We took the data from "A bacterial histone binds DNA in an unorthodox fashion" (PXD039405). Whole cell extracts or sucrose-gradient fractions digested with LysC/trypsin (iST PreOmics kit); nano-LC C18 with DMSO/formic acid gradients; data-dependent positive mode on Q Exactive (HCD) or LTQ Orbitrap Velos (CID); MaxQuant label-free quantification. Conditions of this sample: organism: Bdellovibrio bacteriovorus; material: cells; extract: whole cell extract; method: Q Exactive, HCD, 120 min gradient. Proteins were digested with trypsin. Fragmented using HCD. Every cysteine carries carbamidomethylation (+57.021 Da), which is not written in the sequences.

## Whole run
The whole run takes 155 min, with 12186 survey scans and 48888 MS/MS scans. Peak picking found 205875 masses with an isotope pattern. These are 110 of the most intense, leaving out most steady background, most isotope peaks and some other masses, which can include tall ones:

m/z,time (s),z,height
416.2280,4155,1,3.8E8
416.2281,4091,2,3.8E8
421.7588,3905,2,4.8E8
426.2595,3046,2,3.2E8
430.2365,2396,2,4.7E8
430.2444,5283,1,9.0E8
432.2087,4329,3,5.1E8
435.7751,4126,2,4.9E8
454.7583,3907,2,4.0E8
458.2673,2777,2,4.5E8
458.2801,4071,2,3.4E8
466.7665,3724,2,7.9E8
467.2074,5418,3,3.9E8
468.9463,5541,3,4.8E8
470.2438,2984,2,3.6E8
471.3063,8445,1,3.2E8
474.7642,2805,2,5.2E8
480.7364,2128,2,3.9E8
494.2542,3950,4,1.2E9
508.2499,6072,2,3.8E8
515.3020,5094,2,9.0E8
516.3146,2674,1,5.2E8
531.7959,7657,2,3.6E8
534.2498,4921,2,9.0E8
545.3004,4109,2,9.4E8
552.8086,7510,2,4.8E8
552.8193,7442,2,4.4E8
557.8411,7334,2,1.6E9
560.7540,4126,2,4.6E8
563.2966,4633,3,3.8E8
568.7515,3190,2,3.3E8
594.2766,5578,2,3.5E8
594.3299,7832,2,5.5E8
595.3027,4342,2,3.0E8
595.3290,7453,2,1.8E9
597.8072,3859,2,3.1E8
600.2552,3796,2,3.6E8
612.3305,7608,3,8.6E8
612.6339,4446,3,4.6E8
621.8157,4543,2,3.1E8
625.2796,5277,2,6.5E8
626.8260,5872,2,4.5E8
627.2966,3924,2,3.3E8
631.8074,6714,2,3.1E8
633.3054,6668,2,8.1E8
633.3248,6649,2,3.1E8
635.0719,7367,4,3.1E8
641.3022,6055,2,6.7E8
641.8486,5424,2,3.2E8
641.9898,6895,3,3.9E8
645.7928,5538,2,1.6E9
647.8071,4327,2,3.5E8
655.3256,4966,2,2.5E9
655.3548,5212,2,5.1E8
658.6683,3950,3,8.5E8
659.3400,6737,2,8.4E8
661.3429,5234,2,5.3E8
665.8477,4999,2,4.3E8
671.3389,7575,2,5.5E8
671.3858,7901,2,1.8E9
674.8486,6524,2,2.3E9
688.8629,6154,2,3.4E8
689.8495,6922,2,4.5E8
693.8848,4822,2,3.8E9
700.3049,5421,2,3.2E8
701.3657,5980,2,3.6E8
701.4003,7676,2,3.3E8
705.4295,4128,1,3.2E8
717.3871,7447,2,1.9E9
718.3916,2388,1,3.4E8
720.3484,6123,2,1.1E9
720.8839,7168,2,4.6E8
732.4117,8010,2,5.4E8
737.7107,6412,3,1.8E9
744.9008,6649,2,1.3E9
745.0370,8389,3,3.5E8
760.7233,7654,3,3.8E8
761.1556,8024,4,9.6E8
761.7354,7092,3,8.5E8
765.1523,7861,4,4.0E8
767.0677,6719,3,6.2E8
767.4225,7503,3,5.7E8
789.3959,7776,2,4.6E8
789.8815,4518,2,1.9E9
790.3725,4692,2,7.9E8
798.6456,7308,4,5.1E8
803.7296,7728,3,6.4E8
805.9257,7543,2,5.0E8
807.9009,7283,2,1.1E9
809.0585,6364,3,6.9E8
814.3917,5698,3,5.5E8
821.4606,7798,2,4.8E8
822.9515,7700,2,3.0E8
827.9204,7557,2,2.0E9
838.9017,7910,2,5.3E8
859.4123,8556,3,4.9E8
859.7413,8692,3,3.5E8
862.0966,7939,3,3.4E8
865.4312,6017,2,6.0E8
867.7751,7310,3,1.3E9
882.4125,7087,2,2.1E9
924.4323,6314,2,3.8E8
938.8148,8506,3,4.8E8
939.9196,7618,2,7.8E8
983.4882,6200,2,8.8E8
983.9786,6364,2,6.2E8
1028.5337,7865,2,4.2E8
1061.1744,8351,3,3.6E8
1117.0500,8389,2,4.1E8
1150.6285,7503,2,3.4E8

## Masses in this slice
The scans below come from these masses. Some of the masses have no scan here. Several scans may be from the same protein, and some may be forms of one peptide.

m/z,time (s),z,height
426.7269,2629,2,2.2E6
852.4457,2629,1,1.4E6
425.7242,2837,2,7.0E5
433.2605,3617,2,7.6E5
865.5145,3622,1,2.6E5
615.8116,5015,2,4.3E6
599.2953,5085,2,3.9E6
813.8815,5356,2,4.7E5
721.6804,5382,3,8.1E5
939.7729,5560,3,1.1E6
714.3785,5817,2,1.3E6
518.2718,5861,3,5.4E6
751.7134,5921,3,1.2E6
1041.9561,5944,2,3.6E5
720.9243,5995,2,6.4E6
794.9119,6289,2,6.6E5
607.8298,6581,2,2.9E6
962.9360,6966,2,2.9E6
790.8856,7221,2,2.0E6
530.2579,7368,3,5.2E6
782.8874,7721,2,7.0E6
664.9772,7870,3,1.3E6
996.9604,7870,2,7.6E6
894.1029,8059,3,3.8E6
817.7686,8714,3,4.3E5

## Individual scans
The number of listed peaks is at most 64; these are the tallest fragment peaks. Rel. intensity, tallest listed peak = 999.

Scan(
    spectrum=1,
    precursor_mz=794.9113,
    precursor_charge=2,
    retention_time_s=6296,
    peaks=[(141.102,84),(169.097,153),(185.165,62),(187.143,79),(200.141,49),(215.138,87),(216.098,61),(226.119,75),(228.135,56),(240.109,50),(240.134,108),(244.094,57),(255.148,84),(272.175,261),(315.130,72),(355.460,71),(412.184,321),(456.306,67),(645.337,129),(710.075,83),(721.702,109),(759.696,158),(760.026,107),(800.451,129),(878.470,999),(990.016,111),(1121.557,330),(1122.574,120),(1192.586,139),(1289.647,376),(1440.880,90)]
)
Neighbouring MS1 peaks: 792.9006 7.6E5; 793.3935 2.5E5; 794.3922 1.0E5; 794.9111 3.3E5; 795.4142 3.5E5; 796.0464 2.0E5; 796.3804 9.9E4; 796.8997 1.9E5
Rank 1: WLPAAGDPQYITTR (probable)
Source protein: Fibronectin type-III domain-containing protein (Bd3027, Q6MIW8)
Interpreted peaks:
141.102	PA-CO internal
169.097	PA internal
187.143	IT-CO internal
215.138	IT internal
226.119	PQ internal
240.134	PAA internal
244.094	AGD internal
272.175	a(2)
315.130	AAGD internal
412.184	PAAGD internal
878.470	y(7)
1121.557	y(10)
1192.586	y(11)
1289.647	y(12)

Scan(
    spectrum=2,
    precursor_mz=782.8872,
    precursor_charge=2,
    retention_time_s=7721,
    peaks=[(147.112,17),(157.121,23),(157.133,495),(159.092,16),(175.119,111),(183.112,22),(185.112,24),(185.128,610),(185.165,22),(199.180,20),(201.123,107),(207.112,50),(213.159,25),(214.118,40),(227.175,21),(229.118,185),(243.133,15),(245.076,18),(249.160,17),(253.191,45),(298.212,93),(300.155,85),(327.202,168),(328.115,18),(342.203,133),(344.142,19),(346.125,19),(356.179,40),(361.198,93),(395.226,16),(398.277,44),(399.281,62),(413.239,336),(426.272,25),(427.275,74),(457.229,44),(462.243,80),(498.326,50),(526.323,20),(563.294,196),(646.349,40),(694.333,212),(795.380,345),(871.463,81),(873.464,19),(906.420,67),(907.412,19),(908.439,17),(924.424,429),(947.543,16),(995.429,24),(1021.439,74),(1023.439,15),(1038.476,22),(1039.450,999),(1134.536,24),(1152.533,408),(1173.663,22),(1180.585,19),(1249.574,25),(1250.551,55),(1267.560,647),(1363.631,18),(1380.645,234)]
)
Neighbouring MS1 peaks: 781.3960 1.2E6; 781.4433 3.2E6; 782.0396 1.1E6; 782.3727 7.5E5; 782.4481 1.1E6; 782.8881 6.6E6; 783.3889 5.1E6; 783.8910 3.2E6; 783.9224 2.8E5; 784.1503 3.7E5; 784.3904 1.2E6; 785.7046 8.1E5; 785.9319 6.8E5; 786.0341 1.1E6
Rank 1: ALLDIDETMTTWR (secure)
Source protein: Tryptophan 2,3-dioxygenase (kynA, Q6MM37)
Interpreted peaks:
157.133	a(2)
159.092	W immonium
175.119	y(1)
185.128	b(2)
199.180	LL-CO internal
201.123	LD-CO internal
227.175	LL internal
229.118	LD internal
245.076	DE internal
298.212	b(3)
328.115	DET-H2O internal
342.203	LLD internal
344.142	DID internal
346.125	DET internal
361.198	y(2)
395.226	b(4)-H2O
413.239	b(4)
457.229	LDID internal
462.243	y(3)
498.326	a(5)
526.323	b(5)
563.294	y(4)
694.333	y(5)
795.380	y(6)
906.420	y(7)-H2O
924.424	y(7)
1021.439	y(8)-H2O
1039.450	y(8)
1152.533	y(9)
1267.560	y(10)
1380.645	y(11)

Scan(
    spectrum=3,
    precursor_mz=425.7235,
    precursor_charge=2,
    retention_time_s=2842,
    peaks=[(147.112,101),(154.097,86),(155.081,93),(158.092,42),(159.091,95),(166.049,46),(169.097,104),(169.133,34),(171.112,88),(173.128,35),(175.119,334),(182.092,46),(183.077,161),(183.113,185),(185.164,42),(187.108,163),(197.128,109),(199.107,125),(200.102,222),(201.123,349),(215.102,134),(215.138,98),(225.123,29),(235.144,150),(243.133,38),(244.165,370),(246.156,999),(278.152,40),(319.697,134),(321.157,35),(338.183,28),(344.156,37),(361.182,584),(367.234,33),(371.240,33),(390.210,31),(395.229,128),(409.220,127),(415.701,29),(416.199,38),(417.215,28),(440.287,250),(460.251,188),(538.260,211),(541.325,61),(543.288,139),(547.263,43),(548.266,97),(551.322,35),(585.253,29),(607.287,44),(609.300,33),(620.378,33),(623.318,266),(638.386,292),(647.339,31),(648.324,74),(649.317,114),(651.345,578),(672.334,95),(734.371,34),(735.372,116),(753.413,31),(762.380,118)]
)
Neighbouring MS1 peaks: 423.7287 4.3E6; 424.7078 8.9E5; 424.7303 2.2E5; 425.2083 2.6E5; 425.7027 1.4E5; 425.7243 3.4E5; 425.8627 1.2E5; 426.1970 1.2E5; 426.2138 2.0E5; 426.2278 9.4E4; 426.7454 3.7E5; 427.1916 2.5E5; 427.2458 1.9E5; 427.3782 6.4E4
Rank 1: AQIEAYR (secure)
Source protein: S-adenosylmethionine-dependent methyltransferase domain-containing protein (Bd3615, Q6MHD5)
Interpreted peaks:
158.092	y(1)-NH3
175.119	y(1)
182.092	b(2)-H2O
183.077	b(2)-NH3
200.102	b(2)
321.157	y(2)-NH3
338.183	y(2)
390.210	y(6)++
409.220	y(3)
417.215	precursor-NH3++
538.260	y(4)
651.345	y(5)
762.380	y(6)-NH3

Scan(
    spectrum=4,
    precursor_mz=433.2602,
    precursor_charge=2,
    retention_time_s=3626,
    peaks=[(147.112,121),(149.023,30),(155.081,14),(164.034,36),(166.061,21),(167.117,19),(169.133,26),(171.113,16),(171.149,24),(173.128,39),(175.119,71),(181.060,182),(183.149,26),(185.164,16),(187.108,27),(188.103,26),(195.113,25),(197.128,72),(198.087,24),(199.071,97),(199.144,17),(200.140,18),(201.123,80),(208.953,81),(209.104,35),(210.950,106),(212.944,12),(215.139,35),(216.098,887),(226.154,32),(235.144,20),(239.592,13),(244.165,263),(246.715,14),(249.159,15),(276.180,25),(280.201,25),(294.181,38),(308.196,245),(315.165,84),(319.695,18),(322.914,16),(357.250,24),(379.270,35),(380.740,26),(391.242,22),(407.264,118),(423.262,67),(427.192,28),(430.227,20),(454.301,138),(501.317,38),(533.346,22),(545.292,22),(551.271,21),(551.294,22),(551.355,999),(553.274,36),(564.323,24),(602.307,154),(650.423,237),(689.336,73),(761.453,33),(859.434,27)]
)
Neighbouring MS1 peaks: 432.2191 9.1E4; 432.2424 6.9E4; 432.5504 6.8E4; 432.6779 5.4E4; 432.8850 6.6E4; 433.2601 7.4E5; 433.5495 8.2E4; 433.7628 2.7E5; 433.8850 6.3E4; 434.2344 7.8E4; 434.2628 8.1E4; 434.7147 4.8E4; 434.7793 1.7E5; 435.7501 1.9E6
Rank 1: SQVPPLPK (secure)
Source protein: Tryptophan 2,3-dioxygenase (kynA, Q6MM37)
Interpreted peaks:
147.112	y(1)
167.117	PP-CO internal
169.133	VP-CO internal
188.103	a(2)
195.113	PP internal
197.128	VP internal
198.087	b(2)-H2O
199.071	b(2)-NH3
216.098	b(2)
226.154	y(2)-H2O
244.165	y(2)
276.180	y(5)++
294.181	VPP internal
308.196	PPL internal
315.165	b(3)
357.250	y(3)
407.264	VPPL internal
454.301	y(4)
551.355	y(5)
650.423	y(6)
761.453	y(7)-NH3

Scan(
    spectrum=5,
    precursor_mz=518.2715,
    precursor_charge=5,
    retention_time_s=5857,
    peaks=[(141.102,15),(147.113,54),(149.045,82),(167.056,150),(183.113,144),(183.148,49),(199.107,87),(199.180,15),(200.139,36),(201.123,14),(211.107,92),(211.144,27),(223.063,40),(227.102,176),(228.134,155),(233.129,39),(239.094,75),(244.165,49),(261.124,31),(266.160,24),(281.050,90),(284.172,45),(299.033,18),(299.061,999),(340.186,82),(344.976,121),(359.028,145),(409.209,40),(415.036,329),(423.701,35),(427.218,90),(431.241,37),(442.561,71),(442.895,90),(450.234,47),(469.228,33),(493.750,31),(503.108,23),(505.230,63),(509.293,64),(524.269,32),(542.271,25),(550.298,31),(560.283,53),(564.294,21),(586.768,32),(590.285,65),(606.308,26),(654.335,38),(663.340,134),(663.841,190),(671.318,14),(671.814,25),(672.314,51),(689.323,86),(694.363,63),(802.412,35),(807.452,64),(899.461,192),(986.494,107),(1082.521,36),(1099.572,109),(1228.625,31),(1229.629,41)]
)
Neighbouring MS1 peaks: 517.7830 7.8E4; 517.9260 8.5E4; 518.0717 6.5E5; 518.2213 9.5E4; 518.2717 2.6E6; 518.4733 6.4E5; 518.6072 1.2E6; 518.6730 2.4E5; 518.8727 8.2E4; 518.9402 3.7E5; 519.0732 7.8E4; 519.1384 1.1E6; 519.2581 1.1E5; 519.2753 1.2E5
Rank 1: YPPVHYHDYLGLNPLLNAQHPK picked at isotope +1 (probable)
Source protein: Tryptophan 2,3-dioxygenase (kynA, Q6MM37)
Interpreted peaks:
147.113	y(1)
233.129	a(2)
244.165	y(2)
261.124	b(2)
505.230	b(8)++
586.768	b(9)++
671.814	b(11)++
672.314	b(11)++ isotope
694.363	y(6)
807.452	y(7)

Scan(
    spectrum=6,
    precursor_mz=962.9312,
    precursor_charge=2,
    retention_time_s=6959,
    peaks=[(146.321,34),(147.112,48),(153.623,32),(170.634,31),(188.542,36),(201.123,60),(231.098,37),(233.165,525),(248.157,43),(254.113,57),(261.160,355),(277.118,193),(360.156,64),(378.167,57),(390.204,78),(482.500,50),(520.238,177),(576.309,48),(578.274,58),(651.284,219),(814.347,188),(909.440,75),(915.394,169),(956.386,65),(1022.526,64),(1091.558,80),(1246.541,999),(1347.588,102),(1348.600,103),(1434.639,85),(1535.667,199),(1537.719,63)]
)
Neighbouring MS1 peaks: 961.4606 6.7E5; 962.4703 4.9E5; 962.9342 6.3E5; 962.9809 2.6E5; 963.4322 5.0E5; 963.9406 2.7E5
Rank 1: LFETSTPSFTYMNDGSK (secure)
Source protein: diphosphomevalonate decarboxylase (Bd1629, Q6MMJ9)
Interpreted peaks:
147.112	y(1)
231.098	ET internal
233.165	a(2)
261.160	b(2)
277.118	FE internal
360.156	FET-H2O internal
378.167	FET internal
390.204	b(3)
520.238	y(5)
578.274	b(5)
651.284	y(6)
814.347	y(7)
915.394	y(8)
1246.541	y(11)
1347.588	y(12)
1348.600	y(12) isotope
1434.639	y(13)
1535.667	y(14)

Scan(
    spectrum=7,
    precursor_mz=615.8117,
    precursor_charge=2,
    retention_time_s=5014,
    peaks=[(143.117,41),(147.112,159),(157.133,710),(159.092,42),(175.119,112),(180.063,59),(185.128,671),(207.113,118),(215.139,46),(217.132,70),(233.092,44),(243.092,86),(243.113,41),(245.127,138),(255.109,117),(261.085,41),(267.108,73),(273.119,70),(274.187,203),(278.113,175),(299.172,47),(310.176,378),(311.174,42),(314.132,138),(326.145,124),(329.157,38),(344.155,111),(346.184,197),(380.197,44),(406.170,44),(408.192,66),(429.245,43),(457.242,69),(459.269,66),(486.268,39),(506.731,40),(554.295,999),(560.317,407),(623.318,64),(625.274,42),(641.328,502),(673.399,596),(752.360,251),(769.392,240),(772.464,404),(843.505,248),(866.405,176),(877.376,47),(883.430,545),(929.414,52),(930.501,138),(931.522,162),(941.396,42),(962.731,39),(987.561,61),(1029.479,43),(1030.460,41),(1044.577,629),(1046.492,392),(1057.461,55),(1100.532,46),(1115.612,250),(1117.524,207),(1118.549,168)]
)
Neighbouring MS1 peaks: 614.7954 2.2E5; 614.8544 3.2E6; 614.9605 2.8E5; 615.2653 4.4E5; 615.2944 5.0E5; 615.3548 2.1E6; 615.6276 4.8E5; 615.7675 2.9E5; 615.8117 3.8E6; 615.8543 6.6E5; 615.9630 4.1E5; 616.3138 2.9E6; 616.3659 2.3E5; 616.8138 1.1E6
Rank 1: LAYNQSPFYK (secure)
Source protein: Tryptophan 2,3-dioxygenase (kynA, Q6MM37)
Interpreted peaks:
147.112	y(1)
157.133	a(2)
185.128	b(2)
217.132	PF-CO internal
245.127	PF internal
278.113	YN internal
310.176	y(2)
406.170	YNQ internal
408.192	PFY internal
457.242	y(3)
554.295	y(4)
623.318	y(5)-H2O
641.328	y(5)
752.360	y(6)-NH3
769.392	y(6)
866.405	y(7)-NH3
883.430	y(7)
1046.492	y(8)
1117.524	y(9)

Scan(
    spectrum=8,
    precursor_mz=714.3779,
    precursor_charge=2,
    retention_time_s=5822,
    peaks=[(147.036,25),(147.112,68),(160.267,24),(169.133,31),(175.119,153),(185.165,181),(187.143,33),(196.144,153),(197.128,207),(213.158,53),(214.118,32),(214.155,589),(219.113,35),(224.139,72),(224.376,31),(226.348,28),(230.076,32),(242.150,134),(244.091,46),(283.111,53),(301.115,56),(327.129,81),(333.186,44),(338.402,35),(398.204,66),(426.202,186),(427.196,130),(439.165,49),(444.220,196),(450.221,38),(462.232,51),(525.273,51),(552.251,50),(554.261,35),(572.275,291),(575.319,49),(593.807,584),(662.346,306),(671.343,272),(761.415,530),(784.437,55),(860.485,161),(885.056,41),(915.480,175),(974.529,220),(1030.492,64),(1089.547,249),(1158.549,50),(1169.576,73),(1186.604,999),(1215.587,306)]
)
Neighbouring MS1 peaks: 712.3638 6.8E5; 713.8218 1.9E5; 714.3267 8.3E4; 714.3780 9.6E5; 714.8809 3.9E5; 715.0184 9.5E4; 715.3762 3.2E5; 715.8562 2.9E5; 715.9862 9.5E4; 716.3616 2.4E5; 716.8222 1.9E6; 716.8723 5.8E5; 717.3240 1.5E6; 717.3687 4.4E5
Rank 1: LVGGADMIVGAPGDR (probable)
Source protein: Fibronectin type-III domain-containing protein (Bd3027, Q6MIW8)
Interpreted peaks:
175.119	y(1)
185.165	a(2)
213.158	b(2)
214.118	VGG internal
244.091	GAD internal
301.115	GGAD internal
426.202	y(4)-H2O
427.196	y(4)-NH3
444.220	y(4)
554.261	y(6)-H2O
572.275	y(6)
671.343	y(7)
784.437	y(8)
915.480	y(9)
1030.492	y(10)
1158.549	y(12)
1215.587	y(13)

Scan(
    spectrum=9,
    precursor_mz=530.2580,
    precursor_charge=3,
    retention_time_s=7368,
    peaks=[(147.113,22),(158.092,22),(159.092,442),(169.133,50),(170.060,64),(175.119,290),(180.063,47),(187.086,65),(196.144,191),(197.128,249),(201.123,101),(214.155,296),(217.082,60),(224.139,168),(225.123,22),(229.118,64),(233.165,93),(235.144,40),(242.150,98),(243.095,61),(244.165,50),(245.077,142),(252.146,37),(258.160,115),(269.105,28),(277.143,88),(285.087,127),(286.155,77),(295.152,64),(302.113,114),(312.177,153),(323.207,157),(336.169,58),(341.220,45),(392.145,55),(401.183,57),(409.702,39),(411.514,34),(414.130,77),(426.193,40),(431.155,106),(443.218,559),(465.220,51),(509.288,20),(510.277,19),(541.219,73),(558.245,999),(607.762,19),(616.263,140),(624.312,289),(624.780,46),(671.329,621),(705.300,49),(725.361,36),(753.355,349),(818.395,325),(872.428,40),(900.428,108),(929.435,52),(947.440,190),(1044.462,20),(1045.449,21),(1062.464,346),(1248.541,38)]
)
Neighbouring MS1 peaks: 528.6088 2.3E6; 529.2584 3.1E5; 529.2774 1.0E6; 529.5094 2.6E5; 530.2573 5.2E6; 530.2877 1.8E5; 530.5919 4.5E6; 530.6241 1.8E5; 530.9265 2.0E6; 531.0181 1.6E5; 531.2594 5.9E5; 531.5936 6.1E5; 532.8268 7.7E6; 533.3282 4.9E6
Rank 1: QIVWDEFIDMHR (secure)
Source protein: diphosphomevalonate decarboxylase (Bd1629, Q6MMJ9)
Interpreted peaks:
158.092	y(1)-NH3
159.092	W immonium
175.119	y(1)
201.123	ID-CO internal
214.155	a(2)
217.082	DE-CO internal
224.139	b(2)-H2O
225.123	b(2)-NH3
229.118	ID internal
242.150	b(2)
245.077	DE internal
258.160	VW-CO internal
269.105	MH internal
286.155	VW internal
295.152	y(2)-NH3
302.113	WD internal
312.177	y(2)
323.207	b(3)-H2O
336.169	y(5)++
341.220	b(3)
392.145	DEF internal
401.183	VWD internal
409.702	y(6)++
426.193	y(3)-NH3
431.155	WDE internal
443.218	y(3)
465.220	y(7)-H2O++
509.288	b(4)-H2O
510.277	b(4)-NH3
541.219	y(4)-NH3
558.245	y(4)
616.263	y(9)-NH3++
624.312	b(5)-H2O
624.780	y(9)++
671.329	y(5)
753.355	b(6)-H2O
818.395	y(6)
900.428	b(7)-H2O
929.435	y(7)-H2O
947.440	y(7)
1044.462	y(8)-H2O
1045.449	y(8)-NH3
1062.464	y(8)
1248.541	y(9)

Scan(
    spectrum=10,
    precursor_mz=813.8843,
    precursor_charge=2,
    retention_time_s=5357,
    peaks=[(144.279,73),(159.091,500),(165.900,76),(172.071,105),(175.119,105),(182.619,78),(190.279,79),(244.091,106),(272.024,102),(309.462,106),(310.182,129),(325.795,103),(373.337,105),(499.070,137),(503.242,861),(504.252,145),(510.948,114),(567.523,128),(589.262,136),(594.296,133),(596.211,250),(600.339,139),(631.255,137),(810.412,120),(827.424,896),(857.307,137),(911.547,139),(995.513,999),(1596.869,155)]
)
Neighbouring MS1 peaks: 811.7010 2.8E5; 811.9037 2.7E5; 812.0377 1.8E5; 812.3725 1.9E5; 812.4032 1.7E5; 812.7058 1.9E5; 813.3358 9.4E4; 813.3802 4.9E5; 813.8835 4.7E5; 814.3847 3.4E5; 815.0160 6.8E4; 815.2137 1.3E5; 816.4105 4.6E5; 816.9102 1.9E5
Rank 1: GNWDGTPAPNLPGDSK picked at isotope +1 (probable)
Source protein: Fibronectin type-III domain-containing protein (Bd3027, Q6MIW8)
Interpreted peaks:
159.091	W immonium
172.071	b(2)
503.242	y(5)
827.424	y(8)
995.513	y(10)

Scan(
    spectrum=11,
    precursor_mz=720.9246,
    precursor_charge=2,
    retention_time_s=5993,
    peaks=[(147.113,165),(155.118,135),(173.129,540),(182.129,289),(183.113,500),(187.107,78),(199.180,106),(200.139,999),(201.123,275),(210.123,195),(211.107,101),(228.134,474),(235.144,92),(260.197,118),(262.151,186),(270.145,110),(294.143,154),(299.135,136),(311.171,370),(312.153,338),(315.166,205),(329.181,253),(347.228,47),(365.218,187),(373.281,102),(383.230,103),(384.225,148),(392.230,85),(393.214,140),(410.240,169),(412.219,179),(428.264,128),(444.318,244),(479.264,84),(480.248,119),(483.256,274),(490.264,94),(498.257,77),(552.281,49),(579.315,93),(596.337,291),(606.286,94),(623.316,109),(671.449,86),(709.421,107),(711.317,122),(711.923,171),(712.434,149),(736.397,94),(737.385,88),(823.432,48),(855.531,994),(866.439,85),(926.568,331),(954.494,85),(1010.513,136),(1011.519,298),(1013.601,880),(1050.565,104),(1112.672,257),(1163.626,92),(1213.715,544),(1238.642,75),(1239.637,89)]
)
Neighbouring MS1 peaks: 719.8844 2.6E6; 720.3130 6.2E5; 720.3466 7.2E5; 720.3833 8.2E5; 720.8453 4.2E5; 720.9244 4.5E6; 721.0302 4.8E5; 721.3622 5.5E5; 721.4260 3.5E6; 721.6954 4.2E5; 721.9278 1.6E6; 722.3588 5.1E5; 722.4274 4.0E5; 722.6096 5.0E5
Rank 1: QVTVSAPSNIALIK (secure)
Source protein: diphosphomevalonate decarboxylase (Bd1629, Q6MMJ9)
Interpreted peaks:
147.113	y(1)
173.129	VT-CO internal
183.113	VT-H2O internal
187.107	VS internal
200.139	a(2)
201.123	VT internal
210.123	b(2)-H2O
211.107	b(2)-NH3
228.134	b(2)
260.197	y(2)
299.135	PSN internal
311.171	b(3)-H2O
312.153	b(3)-NH3
315.166	SNI internal
329.181	b(3)
373.281	y(3)
410.240	b(4)-H2O
412.219	PSNI internal
428.264	y(8)++
444.318	y(4)
483.256	PSNIA internal
498.257	b(5)-NH3
596.337	PSNIAL internal
671.449	y(6)
711.923	precursor-H2O++
855.531	y(8)
866.439	b(9)-H2O
926.568	y(9)
1013.601	y(10)
1050.565	b(11)-H2O
1112.672	y(11)
1213.715	y(12)

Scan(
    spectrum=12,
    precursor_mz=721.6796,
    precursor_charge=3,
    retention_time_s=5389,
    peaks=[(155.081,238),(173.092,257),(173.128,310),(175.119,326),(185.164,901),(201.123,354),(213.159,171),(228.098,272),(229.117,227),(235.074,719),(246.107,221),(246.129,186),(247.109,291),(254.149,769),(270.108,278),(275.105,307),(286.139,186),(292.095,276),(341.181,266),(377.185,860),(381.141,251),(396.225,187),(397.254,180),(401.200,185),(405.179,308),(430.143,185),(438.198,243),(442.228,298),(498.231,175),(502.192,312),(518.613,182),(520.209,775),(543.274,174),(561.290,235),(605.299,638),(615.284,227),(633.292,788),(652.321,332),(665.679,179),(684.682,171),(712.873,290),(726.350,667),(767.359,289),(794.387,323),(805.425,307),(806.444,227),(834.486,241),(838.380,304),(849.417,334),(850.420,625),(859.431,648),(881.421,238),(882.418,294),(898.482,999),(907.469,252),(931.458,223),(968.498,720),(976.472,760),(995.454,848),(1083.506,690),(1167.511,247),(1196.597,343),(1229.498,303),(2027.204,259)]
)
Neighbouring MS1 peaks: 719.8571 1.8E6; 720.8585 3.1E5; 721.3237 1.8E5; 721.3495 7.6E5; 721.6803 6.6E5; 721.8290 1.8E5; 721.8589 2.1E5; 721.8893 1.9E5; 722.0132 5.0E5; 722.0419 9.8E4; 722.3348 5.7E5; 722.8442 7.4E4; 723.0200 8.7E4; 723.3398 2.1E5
Rank 1: none found

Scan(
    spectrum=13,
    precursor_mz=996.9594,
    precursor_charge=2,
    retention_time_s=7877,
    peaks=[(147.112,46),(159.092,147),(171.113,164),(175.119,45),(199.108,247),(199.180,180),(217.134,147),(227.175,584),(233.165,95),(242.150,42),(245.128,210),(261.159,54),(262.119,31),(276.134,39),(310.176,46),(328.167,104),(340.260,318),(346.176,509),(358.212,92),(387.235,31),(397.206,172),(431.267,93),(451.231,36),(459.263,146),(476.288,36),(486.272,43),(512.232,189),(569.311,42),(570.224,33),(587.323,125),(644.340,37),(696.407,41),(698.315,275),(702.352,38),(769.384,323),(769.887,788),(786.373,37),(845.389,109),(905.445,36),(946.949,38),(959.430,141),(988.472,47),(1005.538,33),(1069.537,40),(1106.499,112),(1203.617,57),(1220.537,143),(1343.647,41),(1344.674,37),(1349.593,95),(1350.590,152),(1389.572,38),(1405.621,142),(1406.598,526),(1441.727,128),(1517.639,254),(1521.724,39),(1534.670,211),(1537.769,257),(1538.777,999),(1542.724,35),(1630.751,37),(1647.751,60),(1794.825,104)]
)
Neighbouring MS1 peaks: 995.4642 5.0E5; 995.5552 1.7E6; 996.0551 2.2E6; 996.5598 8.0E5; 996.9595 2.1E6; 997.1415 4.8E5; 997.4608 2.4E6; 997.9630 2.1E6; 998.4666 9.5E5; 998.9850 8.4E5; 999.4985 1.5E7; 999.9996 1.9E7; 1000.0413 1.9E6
Rank 1: TPFLQGENFNFWDSYK (secure)
Source protein: Tryptophan 2,3-dioxygenase (kynA, Q6MM37)
Interpreted peaks:
147.112	y(1)
159.092	W immonium
171.113	a(2)
199.108	b(2)
217.134	PF-CO internal
233.165	FL-CO internal
242.150	LQ internal
245.128	PF internal
261.159	FL internal
262.119	NF internal
310.176	y(2)
328.167	b(3)-H2O
346.176	b(3)
358.212	PFL internal
397.206	y(3)
431.267	a(4)
459.263	b(4)
486.272	PFLQ internal
512.232	y(4)
569.311	b(5)-H2O
587.323	b(5)
644.340	b(6)
698.315	y(5)
845.389	y(6)
959.430	y(7)
1106.499	y(8)
1220.537	y(9)
1349.593	y(10)
1350.590	y(10) isotope
1389.572	y(11)-NH3
1406.598	y(11)
1517.639	y(12)-NH3
1534.670	y(12)
1647.751	y(13)
1794.825	y(14)

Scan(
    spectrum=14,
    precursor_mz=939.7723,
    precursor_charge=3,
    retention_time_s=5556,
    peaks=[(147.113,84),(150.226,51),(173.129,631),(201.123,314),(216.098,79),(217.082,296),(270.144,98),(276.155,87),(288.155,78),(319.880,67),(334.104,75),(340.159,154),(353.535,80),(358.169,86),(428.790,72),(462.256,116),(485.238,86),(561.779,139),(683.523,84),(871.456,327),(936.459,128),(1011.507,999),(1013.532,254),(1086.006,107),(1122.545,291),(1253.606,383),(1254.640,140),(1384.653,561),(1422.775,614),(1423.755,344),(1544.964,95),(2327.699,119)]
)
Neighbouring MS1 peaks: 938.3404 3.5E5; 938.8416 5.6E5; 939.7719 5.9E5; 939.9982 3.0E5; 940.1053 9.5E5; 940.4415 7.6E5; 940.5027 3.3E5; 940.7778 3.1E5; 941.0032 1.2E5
Rank 1: SLSESQQGEM(+15.99)LNIMNQPSLHDSVEK (probable)
Source protein: Tryptophan 2,3-dioxygenase (kynA, Q6MM37)
Interpreted peaks:
147.113	y(1)
173.129	a(2)
201.123	b(2)
216.098	SQ internal
217.082	SE internal
270.144	b(3)-H2O
276.155	y(2)
288.155	b(3)
334.104	GEM(+15.99) internal
340.159	NQP internal
462.256	y(4)
561.779	y(10)-NH3++
936.459	y(16)++
1011.507	y(9)
1122.545	y(10)-NH3
1253.606	y(11)
1384.653	y(12)

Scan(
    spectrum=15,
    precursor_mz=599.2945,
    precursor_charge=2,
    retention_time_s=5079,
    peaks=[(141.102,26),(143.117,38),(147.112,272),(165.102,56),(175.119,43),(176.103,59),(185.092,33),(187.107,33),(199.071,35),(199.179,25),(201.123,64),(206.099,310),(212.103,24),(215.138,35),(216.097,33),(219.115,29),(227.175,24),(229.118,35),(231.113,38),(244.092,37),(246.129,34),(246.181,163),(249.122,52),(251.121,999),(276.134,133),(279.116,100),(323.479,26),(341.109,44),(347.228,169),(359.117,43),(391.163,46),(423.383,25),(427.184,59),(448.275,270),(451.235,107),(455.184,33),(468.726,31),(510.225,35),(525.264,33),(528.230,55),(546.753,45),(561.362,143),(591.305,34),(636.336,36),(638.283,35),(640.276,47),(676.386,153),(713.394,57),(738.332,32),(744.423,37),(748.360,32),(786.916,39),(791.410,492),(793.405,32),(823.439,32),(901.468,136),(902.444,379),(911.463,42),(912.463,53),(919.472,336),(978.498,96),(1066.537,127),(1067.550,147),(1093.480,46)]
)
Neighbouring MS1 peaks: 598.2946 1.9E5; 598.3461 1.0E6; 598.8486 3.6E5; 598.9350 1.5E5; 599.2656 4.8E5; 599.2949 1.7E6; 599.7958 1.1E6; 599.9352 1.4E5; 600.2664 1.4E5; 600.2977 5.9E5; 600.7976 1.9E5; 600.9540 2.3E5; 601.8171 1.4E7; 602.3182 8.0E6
Rank 1: MFQDDITTVK (secure)
Source protein: Tryptophan 2,3-dioxygenase (kynA, Q6MM37)
Interpreted peaks:
147.112	y(1)
201.123	TV internal
215.138	IT internal
216.097	QD-CO internal
229.118	DI internal
244.092	QD internal
246.181	y(2)
251.121	a(2)
276.134	FQ internal
279.116	b(2)
347.228	y(3)
359.117	QDD internal
391.163	FQD internal
448.275	y(4)
451.235	y(8)-H2O++
525.264	y(9)-NH3++
561.362	y(5)
676.386	y(6)
791.410	y(7)
901.468	y(8)-H2O
902.444	y(8)-NH3
919.472	y(8)
1066.537	y(9)

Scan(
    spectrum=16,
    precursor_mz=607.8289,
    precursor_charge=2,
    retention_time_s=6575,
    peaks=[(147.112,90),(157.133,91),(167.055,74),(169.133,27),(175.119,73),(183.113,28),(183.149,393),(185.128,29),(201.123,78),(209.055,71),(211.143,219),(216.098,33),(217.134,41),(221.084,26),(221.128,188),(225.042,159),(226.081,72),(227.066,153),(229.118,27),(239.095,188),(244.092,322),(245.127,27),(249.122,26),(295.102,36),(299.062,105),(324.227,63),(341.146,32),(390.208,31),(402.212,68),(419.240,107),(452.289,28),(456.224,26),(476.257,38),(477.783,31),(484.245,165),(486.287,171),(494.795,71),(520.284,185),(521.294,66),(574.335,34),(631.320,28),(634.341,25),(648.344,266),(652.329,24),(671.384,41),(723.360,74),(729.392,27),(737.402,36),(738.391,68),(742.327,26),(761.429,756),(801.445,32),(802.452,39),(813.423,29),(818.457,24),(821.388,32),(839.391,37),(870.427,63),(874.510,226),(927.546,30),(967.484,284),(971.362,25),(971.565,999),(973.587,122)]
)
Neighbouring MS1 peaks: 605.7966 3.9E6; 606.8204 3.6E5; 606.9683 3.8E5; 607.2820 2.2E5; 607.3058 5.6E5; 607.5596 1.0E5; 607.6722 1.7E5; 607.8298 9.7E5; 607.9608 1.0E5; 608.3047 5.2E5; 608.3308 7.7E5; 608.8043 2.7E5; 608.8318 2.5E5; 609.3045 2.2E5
Rank 1: DQPILQTPFR (secure)
Source protein: Tryptophan 2,3-dioxygenase (kynA, Q6MM37)
Interpreted peaks:
175.119	y(1)
183.149	PI-CO internal
211.143	PI internal
216.098	a(2)
217.134	PF-CO internal
226.081	b(2)-H2O
227.066	b(2)-NH3
244.092	b(2)
245.127	PF internal
324.227	PIL internal
341.146	b(3)
402.212	y(3)-NH3
419.240	y(3)
452.289	QPIL internal
486.287	y(8)++
520.284	y(4)
631.320	y(5)-NH3
648.344	y(5)
761.429	y(6)
874.510	y(7)
971.565	y(8)

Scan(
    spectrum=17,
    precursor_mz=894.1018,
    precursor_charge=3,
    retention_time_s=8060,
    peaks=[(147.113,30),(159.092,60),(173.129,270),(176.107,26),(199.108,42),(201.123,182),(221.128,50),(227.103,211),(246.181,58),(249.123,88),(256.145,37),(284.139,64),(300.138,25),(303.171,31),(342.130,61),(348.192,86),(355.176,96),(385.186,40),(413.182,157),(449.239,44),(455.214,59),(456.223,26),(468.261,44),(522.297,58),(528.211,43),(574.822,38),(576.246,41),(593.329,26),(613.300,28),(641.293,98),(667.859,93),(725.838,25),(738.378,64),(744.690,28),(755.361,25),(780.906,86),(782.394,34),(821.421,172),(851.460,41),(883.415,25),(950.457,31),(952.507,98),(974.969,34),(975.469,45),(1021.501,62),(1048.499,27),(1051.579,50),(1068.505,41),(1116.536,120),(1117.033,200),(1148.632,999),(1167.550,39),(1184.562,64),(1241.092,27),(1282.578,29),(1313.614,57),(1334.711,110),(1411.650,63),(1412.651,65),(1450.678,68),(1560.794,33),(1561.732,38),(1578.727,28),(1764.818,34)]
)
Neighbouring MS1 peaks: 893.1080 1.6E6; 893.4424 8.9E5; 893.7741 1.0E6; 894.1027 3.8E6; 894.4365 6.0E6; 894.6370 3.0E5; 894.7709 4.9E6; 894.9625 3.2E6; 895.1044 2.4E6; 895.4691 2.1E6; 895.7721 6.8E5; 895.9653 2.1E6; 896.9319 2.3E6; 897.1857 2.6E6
Rank 1: SLFTPWALWQHEYAEPMAFEVK (secure)
Source protein: diphosphomevalonate decarboxylase (Bd1629, Q6MMJ9)
Interpreted peaks:
147.113	y(1)
159.092	W immonium
173.129	a(2)
201.123	b(2)
246.181	y(2)
300.138	PMA internal
348.192	b(3)
355.176	PWA internal
385.186	TPW internal
449.239	b(4)
456.223	TPWA internal
468.261	PWAL internal
522.297	y(4)
576.246	PMAFE internal
593.329	y(5)
725.838	y(12)++
782.394	PWALWQ internal
821.421	y(7)
950.457	y(8)
974.969	y(16)++
975.469	y(16)++ isotope
1021.501	y(9)
1116.536	y(18)++
1117.033	y(18)++ isotope
1167.550	y(10)-NH3
1184.562	y(10)
1313.614	y(11)
1450.678	y(12)
1578.727	y(13)
1764.818	y(14)
Further peaks fit a co-eluting peptide: IDPEWPVTLSETFVR (2+, m/z 894.96): b(4) 455.214, b(5) 641.293, y(6) 738.378, y(7) 851.460, y(8) 952.507, y(9) 1051.579, y(10) 1148.632, y(11) 1334.711

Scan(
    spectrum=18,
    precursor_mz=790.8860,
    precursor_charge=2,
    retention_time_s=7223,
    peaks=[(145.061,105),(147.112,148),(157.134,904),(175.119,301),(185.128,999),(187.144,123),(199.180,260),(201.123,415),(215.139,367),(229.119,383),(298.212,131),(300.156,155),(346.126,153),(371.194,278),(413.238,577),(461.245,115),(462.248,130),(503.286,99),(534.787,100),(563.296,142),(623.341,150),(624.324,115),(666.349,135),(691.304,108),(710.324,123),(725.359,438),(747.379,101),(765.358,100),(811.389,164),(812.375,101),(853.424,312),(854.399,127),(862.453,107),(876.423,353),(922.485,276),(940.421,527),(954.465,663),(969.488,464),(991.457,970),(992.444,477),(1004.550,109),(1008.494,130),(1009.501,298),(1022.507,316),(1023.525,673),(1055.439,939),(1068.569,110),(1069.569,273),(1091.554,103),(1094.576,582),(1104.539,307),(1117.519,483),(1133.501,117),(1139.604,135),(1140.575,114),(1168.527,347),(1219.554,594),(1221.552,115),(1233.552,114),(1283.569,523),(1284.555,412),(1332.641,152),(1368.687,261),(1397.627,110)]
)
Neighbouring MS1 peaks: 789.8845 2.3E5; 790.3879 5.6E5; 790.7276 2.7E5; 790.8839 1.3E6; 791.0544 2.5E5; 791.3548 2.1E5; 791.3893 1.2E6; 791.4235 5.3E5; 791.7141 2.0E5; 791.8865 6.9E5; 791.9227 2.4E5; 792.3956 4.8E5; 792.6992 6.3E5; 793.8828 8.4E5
Against scan 2, the neutral mass is about 16.00 Da heavier. The peaks in common include that scan's b(2), b(3), b(4), y(1), y(3) and y(4). Shifted by that mass: scan 2's y(5) to 710.324, y(6) to 811.389, y(7) to 940.421, y(8) to 1055.439, y(9) to 1168.527.
Rank 1: ALLDIDETM(+15.99)TTWR (secure)
Source protein: Tryptophan 2,3-dioxygenase (kynA, Q6MM37)
Interpreted peaks:
157.134	a(2)
175.119	y(1)
185.128	b(2)
298.212	b(3)
346.126	DET internal
413.238	b(4)
462.248	y(3)
563.296	y(4)
623.341	b(6)-H2O
710.324	y(5)
747.379	y(6)-CH4SO
811.389	y(6)
853.424	b(8)-H2O
876.423	y(7)-CH4SO
940.421	y(7)
1055.439	y(8)
1104.539	y(9)-CH4SO
1168.527	y(9)
1219.554	y(10)-CH4SO
1283.569	y(10)
1332.641	y(11)-CH4SO

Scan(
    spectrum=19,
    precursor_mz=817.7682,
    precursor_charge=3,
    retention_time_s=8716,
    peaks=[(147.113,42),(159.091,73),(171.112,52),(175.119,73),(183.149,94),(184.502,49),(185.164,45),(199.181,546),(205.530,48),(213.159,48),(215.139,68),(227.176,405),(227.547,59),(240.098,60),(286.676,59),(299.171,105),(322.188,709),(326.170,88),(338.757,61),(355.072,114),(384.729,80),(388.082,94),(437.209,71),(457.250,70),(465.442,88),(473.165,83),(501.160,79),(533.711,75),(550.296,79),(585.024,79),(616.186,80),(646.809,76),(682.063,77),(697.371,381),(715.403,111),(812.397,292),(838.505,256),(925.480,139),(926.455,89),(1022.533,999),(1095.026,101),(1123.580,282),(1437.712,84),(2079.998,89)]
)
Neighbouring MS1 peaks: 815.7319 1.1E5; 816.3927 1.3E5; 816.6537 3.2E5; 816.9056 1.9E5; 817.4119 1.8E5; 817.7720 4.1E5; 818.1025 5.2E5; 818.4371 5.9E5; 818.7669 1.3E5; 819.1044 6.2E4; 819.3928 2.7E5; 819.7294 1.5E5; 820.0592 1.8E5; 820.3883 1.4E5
Rank 1: LIIGQVDVLETM(+15.99)TPLDFLDFR (secure)
Source protein: Tryptophan 2,3-dioxygenase (kynA, Q6MM37)
Interpreted peaks:
171.112	IG internal
175.119	y(1)
185.164	VL-CO internal
199.181	a(2)
213.159	VL internal
227.176	b(2)
299.171	IGQ internal
322.188	y(2)
326.170	PLD internal
550.296	y(4)
697.371	y(5)
812.397	y(6)
838.505	b(8)
925.480	y(7)
1022.533	y(8)
1123.580	y(9)

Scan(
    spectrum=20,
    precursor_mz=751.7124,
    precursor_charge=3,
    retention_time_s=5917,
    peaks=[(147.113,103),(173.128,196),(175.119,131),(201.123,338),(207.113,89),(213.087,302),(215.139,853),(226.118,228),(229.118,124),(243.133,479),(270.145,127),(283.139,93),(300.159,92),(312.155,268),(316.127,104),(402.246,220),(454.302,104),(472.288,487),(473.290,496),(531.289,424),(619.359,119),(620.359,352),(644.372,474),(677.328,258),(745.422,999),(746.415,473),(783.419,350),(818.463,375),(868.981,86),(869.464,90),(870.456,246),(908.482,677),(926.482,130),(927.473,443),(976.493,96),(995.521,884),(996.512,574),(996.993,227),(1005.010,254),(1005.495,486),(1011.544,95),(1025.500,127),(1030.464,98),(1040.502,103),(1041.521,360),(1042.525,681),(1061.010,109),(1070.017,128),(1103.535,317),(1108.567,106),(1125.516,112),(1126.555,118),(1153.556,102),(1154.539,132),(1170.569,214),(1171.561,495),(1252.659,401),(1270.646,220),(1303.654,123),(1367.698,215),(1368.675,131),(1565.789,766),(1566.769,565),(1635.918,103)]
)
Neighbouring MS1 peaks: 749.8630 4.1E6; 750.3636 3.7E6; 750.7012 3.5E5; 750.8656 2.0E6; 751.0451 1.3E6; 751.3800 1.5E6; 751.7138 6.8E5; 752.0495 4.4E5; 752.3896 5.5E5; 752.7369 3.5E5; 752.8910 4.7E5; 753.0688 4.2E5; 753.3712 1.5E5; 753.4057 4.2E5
Rank 1: IEGSGNKPTN(+0.98)GSLSYTLENLR picked at isotope +2 (probable)
Source protein: diphosphomevalonate decarboxylase (Bd1629, Q6MMJ9)
Interpreted peaks:
175.119	y(1)
215.139	a(2)
243.133	b(2)
300.159	b(3)
316.127	GSGN internal
402.246	y(3)
531.289	y(4)
644.372	y(5)
745.422	y(6)
908.482	y(7)
976.493	y(18)++
995.521	y(8)
1005.010	y(19)++
1061.010	y(20)-NH3++
1125.516	b(12)-H2O
1252.659	y(11)
1367.698	y(12)
1565.789	y(14)

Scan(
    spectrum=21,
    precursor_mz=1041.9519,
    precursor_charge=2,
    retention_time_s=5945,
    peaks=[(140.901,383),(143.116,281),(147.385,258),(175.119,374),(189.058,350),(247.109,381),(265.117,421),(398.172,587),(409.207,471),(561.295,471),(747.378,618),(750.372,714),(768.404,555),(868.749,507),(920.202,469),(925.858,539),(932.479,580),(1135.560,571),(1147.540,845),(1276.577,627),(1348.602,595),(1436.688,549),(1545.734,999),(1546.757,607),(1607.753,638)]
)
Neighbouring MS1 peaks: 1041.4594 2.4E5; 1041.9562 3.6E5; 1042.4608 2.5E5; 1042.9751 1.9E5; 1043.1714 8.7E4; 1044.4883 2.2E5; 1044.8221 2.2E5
Rank 1: EYEDPTAENTANWTAVDR picked at isotope +1 (probable)
Source protein: Fibronectin type-III domain-containing protein (Bd3027, Q6MIW8)
Interpreted peaks:
175.119	y(1)
265.117	a(2)
561.295	y(5)
747.378	y(6)
1147.540	y(10)
1276.577	y(11)
1545.734	y(14)

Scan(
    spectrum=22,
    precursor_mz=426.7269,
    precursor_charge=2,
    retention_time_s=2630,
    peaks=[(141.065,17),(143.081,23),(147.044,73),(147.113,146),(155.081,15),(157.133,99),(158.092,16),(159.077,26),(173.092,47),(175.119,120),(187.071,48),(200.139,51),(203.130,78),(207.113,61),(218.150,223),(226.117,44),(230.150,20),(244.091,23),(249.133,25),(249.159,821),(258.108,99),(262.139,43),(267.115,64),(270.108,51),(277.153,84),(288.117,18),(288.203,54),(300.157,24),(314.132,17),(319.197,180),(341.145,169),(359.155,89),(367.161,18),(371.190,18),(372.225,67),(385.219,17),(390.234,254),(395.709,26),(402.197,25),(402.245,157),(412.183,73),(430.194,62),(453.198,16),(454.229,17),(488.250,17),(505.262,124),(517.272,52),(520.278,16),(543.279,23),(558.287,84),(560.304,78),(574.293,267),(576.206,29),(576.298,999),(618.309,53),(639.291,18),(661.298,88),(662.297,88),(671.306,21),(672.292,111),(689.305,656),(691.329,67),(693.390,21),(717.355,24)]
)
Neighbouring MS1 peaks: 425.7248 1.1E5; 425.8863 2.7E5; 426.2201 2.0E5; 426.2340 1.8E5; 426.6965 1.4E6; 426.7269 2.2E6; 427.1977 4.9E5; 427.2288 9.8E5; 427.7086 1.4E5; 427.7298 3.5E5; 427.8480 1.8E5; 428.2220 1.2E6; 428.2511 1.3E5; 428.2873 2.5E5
Rank 1: YLADATAK (secure)
Source protein: Tryptophan 2,3-dioxygenase (kynA, Q6MM37)
Interpreted peaks:
147.113	y(1)
155.081	AT-H2O internal
159.077	AD-CO internal
173.092	AT internal
187.071	AD internal
200.139	y(2)-H2O
218.150	y(2)
249.159	a(2)
258.108	ADA internal
270.108	DAT-H2O internal
277.153	b(2)
288.117	DAT internal
300.157	LAD internal
319.197	y(3)
359.155	ADAT internal
371.190	LADA internal
372.225	y(4)-H2O
390.234	y(4)
505.262	y(5)
558.287	y(6)-H2O
576.298	y(6)

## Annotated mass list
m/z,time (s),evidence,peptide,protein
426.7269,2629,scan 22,YLADATAK,kynA
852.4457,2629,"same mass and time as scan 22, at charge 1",YLADATAK,kynA
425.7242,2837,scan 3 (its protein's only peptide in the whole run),AQIEAYR,S-adenosylmethionine-dependent methyltransferase domain-containing protein (Q6MHD5) (rests on one peptide)
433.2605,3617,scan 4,SQVPPLPK,kynA
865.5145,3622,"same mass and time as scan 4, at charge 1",SQVPPLPK,kynA
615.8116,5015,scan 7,LAYNQSPFYK,kynA
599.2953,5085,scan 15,MFQDDITTVK,kynA
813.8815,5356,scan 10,GNWDGTPAPNLPGDSK picked at isotope +1,Fibronectin type-III domain-containing protein (Q6MIW8)
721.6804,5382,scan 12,unlabelled,-
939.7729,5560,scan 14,SLSESQQGEM(+15.99)LNIMNQPSLHDSVEK,kynA
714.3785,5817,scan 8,LVGGADMIVGAPGDR,Fibronectin type-III domain-containing protein (Q6MIW8)
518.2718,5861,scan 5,YPPVHYHDYLGLNPLLNAQHPK picked at isotope +1,kynA
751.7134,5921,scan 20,IEGSGNKPTN(+0.98)GSLSYTLENLR picked at isotope +2,diphosphomevalonate decarboxylase (Q6MMJ9)
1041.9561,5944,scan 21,EYEDPTAENTANWTAVDR picked at isotope +1,Fibronectin type-III domain-containing protein (Q6MIW8)
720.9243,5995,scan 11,QVTVSAPSNIALIK,diphosphomevalonate decarboxylase (Q6MMJ9)
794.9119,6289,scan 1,WLPAAGDPQYITTR,Fibronectin type-III domain-containing protein (Q6MIW8)
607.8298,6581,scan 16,DQPILQTPFR,kynA
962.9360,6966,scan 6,LFETSTPSFTYMNDGSK,diphosphomevalonate decarboxylase (Q6MMJ9)
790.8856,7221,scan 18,ALLDIDETM(+15.99)TTWR,kynA
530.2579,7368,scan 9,QIVWDEFIDMHR,diphosphomevalonate decarboxylase (Q6MMJ9)
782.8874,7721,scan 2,ALLDIDETMTTWR,kynA
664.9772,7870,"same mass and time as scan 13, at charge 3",TPFLQGENFNFWDSYK,kynA
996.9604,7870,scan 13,TPFLQGENFNFWDSYK,kynA
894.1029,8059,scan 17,SLFTPWALWQHEYAEPMAFEVK,diphosphomevalonate decarboxylase (Q6MMJ9)
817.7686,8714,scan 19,LIIGQVDVLETM(+15.99)TPLDFLDFR,kynA

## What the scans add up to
- Scans 1, 8, 10 and 21: 4 peptides of Fibronectin type-III domain-containing protein (Bd3027, Q6MIW8). These scans cover residues 152-169, 551-566, 641-655 and 1195-1208 of its 1738 residues.
- Scans 2, 4, 5, 7, 13, 14, 15, 16, 18, 19 and 22: 10 peptides of Tryptophan 2,3-dioxygenase (kynA, Q6MM37). These scans cover residues 3-24, 89-109, 138-172, 177-192, 198-207, 267-276, 280-292, 317-324 and 342-349 of its 359 residues.
- Scans 6, 9, 11, 17 and 20: 5 peptides of diphosphomevalonate decarboxylase (Bd1629, Q6MMJ9). These scans cover residues 3-16, 21-41, 155-176 and 235-263 of its 326 residues.